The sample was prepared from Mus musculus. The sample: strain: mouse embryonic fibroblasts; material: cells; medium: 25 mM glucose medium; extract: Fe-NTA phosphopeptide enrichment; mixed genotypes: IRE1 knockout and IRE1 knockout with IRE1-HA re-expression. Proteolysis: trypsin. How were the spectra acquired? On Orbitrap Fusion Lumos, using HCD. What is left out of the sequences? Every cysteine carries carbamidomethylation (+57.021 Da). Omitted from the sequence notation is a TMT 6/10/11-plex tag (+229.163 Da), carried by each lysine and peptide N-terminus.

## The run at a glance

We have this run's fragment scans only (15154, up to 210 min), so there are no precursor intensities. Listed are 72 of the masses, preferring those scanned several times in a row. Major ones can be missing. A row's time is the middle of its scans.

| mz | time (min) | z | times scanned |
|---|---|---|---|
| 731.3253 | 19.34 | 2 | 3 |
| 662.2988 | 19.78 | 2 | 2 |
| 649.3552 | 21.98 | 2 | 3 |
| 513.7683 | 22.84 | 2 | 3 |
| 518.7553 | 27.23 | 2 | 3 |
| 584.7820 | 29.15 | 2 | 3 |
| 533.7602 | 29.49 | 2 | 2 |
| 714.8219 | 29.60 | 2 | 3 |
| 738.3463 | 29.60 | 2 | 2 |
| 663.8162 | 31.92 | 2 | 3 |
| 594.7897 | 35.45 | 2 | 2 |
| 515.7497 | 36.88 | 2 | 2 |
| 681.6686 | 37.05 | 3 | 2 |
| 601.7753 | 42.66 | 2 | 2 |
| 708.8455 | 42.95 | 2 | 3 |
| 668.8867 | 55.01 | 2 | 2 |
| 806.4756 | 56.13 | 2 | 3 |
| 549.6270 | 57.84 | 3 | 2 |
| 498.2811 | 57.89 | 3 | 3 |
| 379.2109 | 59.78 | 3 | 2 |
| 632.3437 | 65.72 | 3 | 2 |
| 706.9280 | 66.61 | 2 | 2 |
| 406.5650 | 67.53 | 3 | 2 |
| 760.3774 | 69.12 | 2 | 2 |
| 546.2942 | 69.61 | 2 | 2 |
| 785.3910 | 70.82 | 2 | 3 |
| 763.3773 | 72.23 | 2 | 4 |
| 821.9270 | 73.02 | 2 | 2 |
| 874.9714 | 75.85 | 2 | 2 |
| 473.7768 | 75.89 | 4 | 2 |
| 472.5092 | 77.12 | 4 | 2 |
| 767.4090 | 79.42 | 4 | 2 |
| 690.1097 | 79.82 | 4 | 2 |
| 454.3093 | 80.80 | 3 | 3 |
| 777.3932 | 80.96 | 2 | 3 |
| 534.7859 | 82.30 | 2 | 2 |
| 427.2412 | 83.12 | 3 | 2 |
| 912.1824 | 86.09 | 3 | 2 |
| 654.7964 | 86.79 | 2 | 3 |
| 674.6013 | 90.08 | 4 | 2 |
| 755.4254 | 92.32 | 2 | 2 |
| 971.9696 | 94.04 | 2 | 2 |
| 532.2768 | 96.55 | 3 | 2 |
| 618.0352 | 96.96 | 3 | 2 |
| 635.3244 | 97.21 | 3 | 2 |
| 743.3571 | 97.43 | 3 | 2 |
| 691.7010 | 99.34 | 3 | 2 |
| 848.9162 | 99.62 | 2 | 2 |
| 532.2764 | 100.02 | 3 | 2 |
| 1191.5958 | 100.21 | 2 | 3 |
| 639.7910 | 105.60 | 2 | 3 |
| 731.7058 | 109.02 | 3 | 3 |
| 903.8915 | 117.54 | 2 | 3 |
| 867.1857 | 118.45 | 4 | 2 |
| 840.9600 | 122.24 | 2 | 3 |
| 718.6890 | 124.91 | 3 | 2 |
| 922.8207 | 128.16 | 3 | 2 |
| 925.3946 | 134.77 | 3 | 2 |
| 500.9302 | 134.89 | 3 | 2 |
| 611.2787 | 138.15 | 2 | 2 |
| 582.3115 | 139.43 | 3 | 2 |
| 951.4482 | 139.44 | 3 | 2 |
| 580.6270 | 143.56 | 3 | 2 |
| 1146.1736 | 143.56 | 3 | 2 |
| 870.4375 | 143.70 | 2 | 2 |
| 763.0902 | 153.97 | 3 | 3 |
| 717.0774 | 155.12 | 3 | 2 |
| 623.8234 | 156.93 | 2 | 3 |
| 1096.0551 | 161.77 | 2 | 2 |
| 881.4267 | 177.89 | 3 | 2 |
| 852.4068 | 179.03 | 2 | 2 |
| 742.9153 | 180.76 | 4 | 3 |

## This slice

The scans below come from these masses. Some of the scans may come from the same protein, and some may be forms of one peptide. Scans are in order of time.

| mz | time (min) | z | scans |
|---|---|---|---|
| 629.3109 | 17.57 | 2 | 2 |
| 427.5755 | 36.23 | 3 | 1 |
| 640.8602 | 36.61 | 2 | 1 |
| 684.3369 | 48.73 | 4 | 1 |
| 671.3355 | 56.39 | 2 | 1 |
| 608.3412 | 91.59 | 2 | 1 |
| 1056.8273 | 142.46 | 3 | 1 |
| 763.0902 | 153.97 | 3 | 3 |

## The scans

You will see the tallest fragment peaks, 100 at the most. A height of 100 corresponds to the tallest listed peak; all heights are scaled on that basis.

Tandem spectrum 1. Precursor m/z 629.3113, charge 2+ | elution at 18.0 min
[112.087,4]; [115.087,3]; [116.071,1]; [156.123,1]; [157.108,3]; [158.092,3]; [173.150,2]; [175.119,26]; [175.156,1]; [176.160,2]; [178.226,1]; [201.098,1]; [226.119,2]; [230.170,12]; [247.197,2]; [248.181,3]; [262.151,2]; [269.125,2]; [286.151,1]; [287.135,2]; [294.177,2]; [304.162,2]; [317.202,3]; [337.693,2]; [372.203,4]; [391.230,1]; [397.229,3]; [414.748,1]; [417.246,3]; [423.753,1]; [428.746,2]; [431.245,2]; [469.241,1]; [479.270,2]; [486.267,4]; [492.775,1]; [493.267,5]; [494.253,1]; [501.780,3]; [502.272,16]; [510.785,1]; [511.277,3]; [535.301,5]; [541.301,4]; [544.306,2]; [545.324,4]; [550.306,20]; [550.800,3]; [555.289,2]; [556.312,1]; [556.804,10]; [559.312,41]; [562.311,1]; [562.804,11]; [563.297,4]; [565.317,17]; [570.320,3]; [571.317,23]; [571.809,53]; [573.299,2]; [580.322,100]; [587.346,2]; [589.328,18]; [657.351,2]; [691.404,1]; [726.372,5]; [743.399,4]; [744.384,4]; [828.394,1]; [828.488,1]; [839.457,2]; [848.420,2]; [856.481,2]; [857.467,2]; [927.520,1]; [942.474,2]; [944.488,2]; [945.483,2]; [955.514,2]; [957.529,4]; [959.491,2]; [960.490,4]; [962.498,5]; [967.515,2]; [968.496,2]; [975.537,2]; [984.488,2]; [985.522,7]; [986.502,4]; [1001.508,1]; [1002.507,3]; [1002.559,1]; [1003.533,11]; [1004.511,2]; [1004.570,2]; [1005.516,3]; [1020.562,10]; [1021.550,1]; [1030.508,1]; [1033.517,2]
Identified fragments: 175.119 y1 +R | 304.162 y2 +E | 417.246 y3 +I | 317.202 b1 +S | 431.245 b2 +N | 587.346 b3 +R | 337.693 b4 2+ +S | 157.108 y1-H2O | 158.092 y1-NH3 | 286.151 y2-H2O | 287.135 y2-NH3 | 486.267 y4-H3PO4 | 573.299 y5-H3PO4 | 570.320 b3-NH3 | 657.351 b4-NH3 | 743.399 b5-H3PO4 | 372.203 b5-H3PO4 2+ | 856.481 b6-H3PO4 | 428.746 b6-H3PO4 2+ | 985.522 b7-H3PO4 | 493.267 b7-H3PO4 2+ | 580.322 parent-H3PO4 2+ | 112.087 imm R-NH3 | 230.170 tag ion
Top candidate: SNRSS[+79.9663]IER (98%)
From: Arginine/serine-rich protein PNISR (Pnisr, A2AJT4)

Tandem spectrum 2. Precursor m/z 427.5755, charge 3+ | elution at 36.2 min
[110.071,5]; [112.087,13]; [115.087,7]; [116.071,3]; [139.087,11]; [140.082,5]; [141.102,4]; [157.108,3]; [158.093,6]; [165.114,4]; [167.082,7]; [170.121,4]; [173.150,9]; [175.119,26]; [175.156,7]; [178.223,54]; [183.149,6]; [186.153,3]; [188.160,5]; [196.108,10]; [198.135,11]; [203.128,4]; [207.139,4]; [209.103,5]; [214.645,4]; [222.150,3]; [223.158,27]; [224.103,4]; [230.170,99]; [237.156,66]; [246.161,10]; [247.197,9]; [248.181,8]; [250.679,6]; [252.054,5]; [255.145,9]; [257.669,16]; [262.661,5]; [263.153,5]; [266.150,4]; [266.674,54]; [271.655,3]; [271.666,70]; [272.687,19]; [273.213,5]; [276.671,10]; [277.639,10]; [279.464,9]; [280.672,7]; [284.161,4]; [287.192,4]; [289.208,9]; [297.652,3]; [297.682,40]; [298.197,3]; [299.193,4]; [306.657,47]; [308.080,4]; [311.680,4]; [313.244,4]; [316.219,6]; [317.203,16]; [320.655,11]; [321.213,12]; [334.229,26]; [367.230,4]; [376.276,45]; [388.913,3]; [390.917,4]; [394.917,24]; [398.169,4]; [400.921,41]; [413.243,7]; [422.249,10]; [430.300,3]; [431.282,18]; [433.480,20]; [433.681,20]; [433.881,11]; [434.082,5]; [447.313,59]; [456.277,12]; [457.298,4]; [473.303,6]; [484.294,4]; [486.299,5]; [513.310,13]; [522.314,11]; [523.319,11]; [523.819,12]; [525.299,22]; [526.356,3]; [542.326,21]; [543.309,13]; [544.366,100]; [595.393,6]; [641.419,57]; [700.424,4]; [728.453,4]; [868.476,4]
Identified fragments: 376.276 y1 +K | 447.313 y2 +A | 544.366 y3 +P | 272.687 y3 2+ | 641.419 y4 +P | 321.213 y4 2+ | 317.203 b1 +S | 473.303 b2 +R | 237.156 b2 2+ | 320.655 b3 2+ +S[+79.9663] | 526.356 y3-H2O | 456.277 b2-NH3 | 542.326 b3-H3PO4 | 271.666 b3-H3PO4 2+ | 289.208 a1 | 394.917 parent-H3PO4 3+ | 266.150 internal PPA | 112.087 imm R-NH3 | 230.170 tag ion
Top candidate: SRS[+79.9663]PPAK (99%)
From: Arginine/serine-rich protein PNISR (Pnisr, A2AJT4)

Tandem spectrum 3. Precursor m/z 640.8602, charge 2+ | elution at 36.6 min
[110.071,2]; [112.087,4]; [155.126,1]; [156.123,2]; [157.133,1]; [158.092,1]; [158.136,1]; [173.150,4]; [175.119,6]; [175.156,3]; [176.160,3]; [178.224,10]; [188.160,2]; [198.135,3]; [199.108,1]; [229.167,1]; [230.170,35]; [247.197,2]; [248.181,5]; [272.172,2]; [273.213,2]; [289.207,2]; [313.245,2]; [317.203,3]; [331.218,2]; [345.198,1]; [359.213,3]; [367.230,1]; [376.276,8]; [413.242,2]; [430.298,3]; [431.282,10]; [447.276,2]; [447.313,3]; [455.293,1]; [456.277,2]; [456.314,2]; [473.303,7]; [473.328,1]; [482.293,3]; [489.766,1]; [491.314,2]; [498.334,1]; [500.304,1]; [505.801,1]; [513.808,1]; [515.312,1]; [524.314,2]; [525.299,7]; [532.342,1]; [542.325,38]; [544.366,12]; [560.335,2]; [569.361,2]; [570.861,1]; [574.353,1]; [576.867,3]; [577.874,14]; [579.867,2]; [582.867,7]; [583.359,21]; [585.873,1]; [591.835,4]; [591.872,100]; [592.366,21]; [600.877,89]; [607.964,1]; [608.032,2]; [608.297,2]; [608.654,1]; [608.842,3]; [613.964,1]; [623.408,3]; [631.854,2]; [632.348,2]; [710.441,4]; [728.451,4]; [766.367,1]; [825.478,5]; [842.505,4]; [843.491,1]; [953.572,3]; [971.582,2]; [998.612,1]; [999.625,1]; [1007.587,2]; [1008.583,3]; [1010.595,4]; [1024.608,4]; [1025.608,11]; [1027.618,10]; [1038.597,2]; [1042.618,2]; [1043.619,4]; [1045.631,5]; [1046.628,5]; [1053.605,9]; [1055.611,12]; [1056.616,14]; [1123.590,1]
Same neutral mass as scan 2, at another charge and at about the same time. Recurring here: that scan's b1, b2, y1, y2 and y3.
Identified fragments: 376.276 y1 +K | 447.313 y2 +A | 544.366 y3 +P | 317.203 b1 +S | 473.303 b2 +R | 623.408 y4-H2O | 710.441 y5-H3PO4 | 455.293 b2-H2O | 456.277 b2-NH3 | 542.325 b3-H3PO4 | 289.207 a1 | 591.872 parent-H3PO4 2+ | 631.854 parent-H2O 2+ | 632.348 parent-NH3 2+ | 112.087 imm R-NH3 | 230.170 tag ion
Top candidate: SRS[+79.9663]PPAK (99%)
From: Arginine/serine-rich protein PNISR (Pnisr, A2AJT4)

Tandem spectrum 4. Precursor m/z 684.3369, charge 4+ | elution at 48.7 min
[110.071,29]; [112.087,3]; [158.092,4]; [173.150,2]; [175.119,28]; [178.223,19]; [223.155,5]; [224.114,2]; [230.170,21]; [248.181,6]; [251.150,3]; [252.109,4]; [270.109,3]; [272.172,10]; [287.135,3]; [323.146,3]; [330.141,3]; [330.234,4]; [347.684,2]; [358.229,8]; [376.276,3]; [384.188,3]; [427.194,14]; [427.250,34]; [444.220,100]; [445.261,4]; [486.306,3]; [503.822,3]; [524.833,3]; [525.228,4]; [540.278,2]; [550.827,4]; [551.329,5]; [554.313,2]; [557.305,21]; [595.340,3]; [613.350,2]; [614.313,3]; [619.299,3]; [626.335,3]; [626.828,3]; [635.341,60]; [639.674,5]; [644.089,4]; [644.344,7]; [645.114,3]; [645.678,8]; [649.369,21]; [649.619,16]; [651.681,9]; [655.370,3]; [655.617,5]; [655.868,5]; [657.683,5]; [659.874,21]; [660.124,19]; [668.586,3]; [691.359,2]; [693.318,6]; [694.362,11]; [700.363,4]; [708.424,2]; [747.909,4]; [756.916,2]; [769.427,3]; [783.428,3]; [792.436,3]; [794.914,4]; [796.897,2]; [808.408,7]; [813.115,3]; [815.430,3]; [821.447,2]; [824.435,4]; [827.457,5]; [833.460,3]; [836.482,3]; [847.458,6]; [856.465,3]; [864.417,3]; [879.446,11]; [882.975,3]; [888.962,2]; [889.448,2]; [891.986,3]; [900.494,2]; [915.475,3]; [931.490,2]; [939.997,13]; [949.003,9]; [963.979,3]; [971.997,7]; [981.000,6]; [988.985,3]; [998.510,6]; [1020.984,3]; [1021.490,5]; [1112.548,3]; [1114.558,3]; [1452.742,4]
Identified fragments: 175.119 y1 +R | 444.220 y4 +PGD | 557.305 y5 +I | 694.362 y6 +H | 347.684 y6 2+ | 808.408 y7 +N | 879.446 y8 +A | 358.229 b1 +Q | 525.228 b2 +S[+79.9663] | 693.318 b4 +PA | 614.313 b8 2+ | 864.417 b13 2+ | 619.299 b14 3+ +Q | 1020.984 b16 2+ +AN | 158.092 y1-NH3 | 330.141 y3-NH3 | 427.194 y4-NH3 | 540.278 y5-NH3 | 427.250 b2-H3PO4 | 595.340 b4-H3PO4 | 708.424 b5-H3PO4 | 836.482 b6-H3PO4 | 815.430 b13-H3PO4 2+ | 971.997 b16-H3PO4 2+ | 330.234 a1 | 223.155 internal HI-CO | 224.114 internal NH-CO | 251.150 internal HI | 252.109 internal NH | 270.109 internal PGD | 323.146 internal ANH | 110.071 imm H | 112.087 imm R-NH3 | 230.170 tag ion | 1021.490 b16 2+ M+1
Top candidate: QS[+79.9663]PALQHRPM[+15.9949]GQAQANHIPGDR (99%)
From: Membrane-associated guanylate kinase, WW and PDZ domain-containing protein 3 (Magi3, Q9EQJ9)

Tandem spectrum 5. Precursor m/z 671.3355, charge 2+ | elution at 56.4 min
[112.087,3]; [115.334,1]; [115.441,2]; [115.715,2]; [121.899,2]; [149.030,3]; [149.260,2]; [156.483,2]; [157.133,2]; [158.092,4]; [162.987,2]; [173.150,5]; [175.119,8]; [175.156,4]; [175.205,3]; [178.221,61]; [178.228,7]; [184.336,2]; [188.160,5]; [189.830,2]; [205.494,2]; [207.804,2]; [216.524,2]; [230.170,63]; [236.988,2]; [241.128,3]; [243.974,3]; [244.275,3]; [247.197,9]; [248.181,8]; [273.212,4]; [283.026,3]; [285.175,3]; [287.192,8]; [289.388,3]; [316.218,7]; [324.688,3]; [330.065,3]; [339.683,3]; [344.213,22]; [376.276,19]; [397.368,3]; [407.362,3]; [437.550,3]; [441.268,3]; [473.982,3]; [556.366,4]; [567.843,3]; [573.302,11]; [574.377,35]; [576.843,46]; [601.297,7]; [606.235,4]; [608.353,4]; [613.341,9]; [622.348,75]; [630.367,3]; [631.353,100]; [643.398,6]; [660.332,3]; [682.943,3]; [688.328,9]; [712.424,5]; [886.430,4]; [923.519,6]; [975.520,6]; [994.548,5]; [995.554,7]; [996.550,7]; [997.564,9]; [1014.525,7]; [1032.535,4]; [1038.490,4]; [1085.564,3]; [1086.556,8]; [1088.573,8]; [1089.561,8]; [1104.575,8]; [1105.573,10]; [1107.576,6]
Identified fragments: 376.276 y1 +K | 574.377 y3 +PT | 287.192 b1 +G | 344.213 b2 +G | 441.268 b3 +P | 601.297 b4 +C | 556.366 y3-H2O | 643.398 y4-H3PO4 | 316.218 a2 | 573.302 a4 | 622.348 parent-H3PO4 2+ | 230.170 tag ion
Top candidate: GGPCS[+79.9663]PTK (95%)
From: Membrane-associated guanylate kinase, WW and PDZ domain-containing protein 3 (Magi3, Q9EQJ9)

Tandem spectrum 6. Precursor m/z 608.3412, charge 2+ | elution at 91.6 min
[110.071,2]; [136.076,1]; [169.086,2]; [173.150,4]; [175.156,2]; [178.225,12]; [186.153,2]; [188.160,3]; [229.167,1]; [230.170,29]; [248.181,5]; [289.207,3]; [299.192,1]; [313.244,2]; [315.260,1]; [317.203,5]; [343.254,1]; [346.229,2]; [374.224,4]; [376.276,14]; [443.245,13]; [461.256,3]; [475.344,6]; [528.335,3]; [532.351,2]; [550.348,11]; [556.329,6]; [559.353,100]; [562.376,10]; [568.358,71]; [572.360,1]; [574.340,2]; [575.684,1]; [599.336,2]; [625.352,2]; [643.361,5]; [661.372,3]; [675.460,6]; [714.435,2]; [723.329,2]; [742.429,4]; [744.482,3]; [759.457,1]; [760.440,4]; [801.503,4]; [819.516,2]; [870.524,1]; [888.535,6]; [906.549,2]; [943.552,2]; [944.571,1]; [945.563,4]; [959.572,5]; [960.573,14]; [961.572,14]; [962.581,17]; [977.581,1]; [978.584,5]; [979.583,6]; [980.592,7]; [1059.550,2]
Identified fragments: 376.276 y1 +K | 475.344 y2 +V | 562.376 y3 +S | 675.460 y4 +I | 317.203 b1 +S | 374.224 b2 +G | 744.482 y5-H3PO4 | 801.503 y6-H3PO4 | 443.245 b3-H3PO4 | 556.329 b4-H3PO4 | 643.361 b5-H3PO4 | 723.329 b5-H2O | 742.429 b6-H3PO4 | 289.207 a1 | 346.229 a2 | 559.353 parent-H3PO4 2+ | 599.336 parent-H2O 2+ | 230.170 tag ion
Top candidate: SGS[+79.9663]ISVK (99%)
From: Arginine/serine-rich protein PNISR (Pnisr, A2AJT4)

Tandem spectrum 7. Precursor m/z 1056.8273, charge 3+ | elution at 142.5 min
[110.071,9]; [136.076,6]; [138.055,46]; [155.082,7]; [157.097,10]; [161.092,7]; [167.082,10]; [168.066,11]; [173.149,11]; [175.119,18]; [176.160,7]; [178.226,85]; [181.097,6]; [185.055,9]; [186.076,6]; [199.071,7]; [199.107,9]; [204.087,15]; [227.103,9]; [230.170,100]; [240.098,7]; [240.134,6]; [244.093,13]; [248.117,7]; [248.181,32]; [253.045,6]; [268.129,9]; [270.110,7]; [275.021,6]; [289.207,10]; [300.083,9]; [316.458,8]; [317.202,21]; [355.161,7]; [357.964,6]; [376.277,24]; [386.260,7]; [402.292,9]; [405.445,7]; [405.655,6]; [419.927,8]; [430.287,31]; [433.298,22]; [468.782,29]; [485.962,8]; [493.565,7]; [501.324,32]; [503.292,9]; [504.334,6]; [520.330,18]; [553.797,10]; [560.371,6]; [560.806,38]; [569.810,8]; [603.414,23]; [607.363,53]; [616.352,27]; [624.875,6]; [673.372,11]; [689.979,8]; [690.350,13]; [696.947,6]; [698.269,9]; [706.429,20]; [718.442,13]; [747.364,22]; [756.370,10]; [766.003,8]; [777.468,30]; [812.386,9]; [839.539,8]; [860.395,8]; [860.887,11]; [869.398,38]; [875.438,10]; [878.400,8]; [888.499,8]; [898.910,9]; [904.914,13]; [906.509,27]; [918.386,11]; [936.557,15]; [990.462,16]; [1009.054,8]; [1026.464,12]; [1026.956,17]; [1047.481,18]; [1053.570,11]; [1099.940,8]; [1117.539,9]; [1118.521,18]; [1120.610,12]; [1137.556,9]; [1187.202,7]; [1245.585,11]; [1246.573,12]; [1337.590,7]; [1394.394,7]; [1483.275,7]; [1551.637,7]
Identified fragments: 376.277 y1 +K | 433.298 y2 +G | 520.330 y3 +S | 607.363 y4 +S | 706.429 y5 +V | 777.468 y6 +A | 906.509 y7 +E | 317.202 b1 +S | 936.557 b4 +KFD | 468.782 b4 2+ | 918.386 b11 2+ | 888.499 y7-H2O | 503.292 b5-H3PO4 2+ | 1120.610 b6-H3PO4 | 560.806 b6-H3PO4 2+ | 747.364 b9-H3PO4 2+ | 869.398 b11-H3PO4 2+ | 904.914 b12-H3PO4 2+ | 1026.464 b14-H3PO4 2+ | 289.207 a1 | 230.170 tag ion
Top candidate: SKFDS[+79.9663]DEEDEDAENLEAVSSGK (99%)
From: Arginine/serine-rich protein PNISR (Pnisr, A2AJT4)

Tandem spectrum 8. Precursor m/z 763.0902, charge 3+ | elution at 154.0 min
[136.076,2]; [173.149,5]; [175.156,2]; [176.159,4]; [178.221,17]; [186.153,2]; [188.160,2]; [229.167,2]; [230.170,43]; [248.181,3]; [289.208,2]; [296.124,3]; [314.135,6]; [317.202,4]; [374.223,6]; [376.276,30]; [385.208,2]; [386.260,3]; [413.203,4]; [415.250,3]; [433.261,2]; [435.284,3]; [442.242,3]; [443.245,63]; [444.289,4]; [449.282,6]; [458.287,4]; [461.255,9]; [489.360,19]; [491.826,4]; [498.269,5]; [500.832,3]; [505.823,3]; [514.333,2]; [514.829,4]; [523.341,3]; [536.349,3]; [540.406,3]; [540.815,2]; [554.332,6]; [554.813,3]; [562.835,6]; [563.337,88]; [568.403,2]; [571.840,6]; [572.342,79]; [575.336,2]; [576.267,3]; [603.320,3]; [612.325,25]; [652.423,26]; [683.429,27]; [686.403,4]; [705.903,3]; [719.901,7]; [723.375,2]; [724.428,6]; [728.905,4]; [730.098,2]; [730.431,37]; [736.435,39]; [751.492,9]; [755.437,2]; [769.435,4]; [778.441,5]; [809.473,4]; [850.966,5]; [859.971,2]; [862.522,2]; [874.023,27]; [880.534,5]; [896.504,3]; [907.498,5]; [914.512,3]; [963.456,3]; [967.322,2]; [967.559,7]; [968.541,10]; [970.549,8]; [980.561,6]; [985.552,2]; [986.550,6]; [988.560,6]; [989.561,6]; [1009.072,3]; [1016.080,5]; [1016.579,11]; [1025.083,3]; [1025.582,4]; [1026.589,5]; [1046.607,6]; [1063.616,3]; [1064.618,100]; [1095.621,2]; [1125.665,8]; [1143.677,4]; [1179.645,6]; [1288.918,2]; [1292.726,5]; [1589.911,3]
Identified fragments: 376.276 y1 +K | 489.360 y2 +L | 652.423 y3 +Y | 751.492 y4 +V | 880.534 y5 +E | 967.559 y6 +S | 1064.618 y7 +P | 1179.645 y8 +D | 1292.726 y9 +L | 874.023 y11 2+ +PK | 317.202 b1 +S | 374.223 b2 +G | 498.269 b5 2+ +S[+79.9663]PK | 554.813 b6 2+ +L | 612.325 b7 2+ +D | 862.522 y5-H2O | 1046.607 y7-H2O | 443.245 b3-H3PO4 | 449.282 b5-H3PO4 2+ | 505.823 b6-H3PO4 2+ | 1125.665 b7-H3PO4 | 563.337 b7-H3PO4 2+ | 603.320 b7-H2O 2+ | 719.901 b10-H3PO4 2+ | 769.435 b11-H3PO4 2+ | 850.966 b12-H3PO4 2+ | 289.208 a1 | 730.431 parent-H3PO4 3+ | 296.124 internal PSE-H2O | 314.135 internal PSE | 413.203 internal LDPS | 568.403 internal PKL | 576.267 internal PSEVY | 683.429 internal PKLD | 136.076 imm Y | 230.170 tag ion
Top candidate: SGS[+79.9663]PKLDPSEVYLK (99%)
From: Membrane-associated guanylate kinase, WW and PDZ domain-containing protein 3 (Magi3, Q9EQJ9)

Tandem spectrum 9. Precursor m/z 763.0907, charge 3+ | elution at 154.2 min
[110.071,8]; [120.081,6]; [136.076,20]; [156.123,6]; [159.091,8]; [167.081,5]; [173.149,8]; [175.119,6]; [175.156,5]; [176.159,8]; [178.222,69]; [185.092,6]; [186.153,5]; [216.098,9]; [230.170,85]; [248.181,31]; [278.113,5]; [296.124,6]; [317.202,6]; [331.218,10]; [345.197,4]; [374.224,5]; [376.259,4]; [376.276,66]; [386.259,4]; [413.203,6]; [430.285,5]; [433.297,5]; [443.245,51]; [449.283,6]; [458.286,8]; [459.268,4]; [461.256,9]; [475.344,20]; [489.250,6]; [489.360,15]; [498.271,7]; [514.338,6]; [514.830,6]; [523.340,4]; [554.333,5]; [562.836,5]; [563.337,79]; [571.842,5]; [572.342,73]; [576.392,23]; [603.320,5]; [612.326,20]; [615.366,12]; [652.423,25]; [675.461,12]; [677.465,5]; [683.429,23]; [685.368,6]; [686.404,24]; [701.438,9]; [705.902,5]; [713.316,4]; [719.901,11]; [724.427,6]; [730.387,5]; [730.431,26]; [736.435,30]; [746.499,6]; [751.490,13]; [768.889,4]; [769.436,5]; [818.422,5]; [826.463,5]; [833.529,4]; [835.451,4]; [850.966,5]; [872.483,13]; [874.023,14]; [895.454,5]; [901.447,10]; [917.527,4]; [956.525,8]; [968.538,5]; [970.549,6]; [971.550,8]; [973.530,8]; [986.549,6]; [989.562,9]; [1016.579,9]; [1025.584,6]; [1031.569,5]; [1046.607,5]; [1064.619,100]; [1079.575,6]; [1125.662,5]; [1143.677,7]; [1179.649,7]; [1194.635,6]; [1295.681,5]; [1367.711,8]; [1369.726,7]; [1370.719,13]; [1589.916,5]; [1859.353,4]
Same precursor as scan 8 and at about the same time. Shared peaks include that scan's b7 2+, y1, y2, y3, y4, y7, y8 and y11 2+.
Identified fragments: 376.276 y1 +K | 489.360 y2 +L | 652.423 y3 +Y | 751.490 y4 +V | 1064.619 y7 +PSE | 1179.649 y8 +D | 874.023 y11 2+ +PKL | 317.202 b1 +S | 374.224 b2 +G | 498.271 b5 2+ +S[+79.9663]PK | 612.326 b7 2+ +LD | 768.889 b10 2+ +PSE | 818.422 b11 2+ +V | 1046.607 y7-H2O | 443.245 b3-H3PO4 | 449.283 b5-H3PO4 2+ | 1125.662 b7-H3PO4 | 563.337 b7-H3PO4 2+ | 603.320 b7-H2O 2+ | 719.901 b10-H3PO4 2+ | 769.436 b11-H3PO4 2+ | 850.966 b12-H3PO4 2+ | 730.431 parent-H3PO4 3+ | 413.203 internal LDPS | 683.429 internal PKLD | 136.076 imm Y | 230.170 tag ion
Top candidate: SGS[+79.9663]PKLDPSEVYLK (99%)
From: Membrane-associated guanylate kinase, WW and PDZ domain-containing protein 3 (Magi3, Q9EQJ9)

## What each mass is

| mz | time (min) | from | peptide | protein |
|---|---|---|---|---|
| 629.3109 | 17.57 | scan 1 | SNRSS[+79.9663]IER | Pnisr |
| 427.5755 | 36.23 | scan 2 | SRS[+79.9663]PPAK | Pnisr |
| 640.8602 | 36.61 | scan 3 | SRS[+79.9663]PPAK | Pnisr |
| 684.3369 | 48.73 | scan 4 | QS[+79.9663]PALQHRPM[+15.9949]GQAQANHIPGDR | Magi3 |
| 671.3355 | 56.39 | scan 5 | GGPCS[+79.9663]PTK | Magi3 |
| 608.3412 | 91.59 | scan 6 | SGS[+79.9663]ISVK | Pnisr |
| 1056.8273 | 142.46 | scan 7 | SKFDS[+79.9663]DEEDEDAENLEAVSSGK | Pnisr |
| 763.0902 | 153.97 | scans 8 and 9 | SGS[+79.9663]PKLDPSEVYLK | Magi3 |

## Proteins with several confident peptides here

- Scans 1, 2, 3, 6 and 7: 4 peptides of Arginine/serine-rich protein PNISR (Pnisr, A2AJT4). These scans cover residues 286-307, 561-567, 597-604 and 724-730 of its 805 residues.
- Scans 4, 5, 8 and 9: 3 peptides of Membrane-associated guanylate kinase, WW and PDZ domain-containing protein 3 (Magi3, Q9EQJ9). These scans cover residues 658-665, 700-713 and 953-974 of its 1476 residues.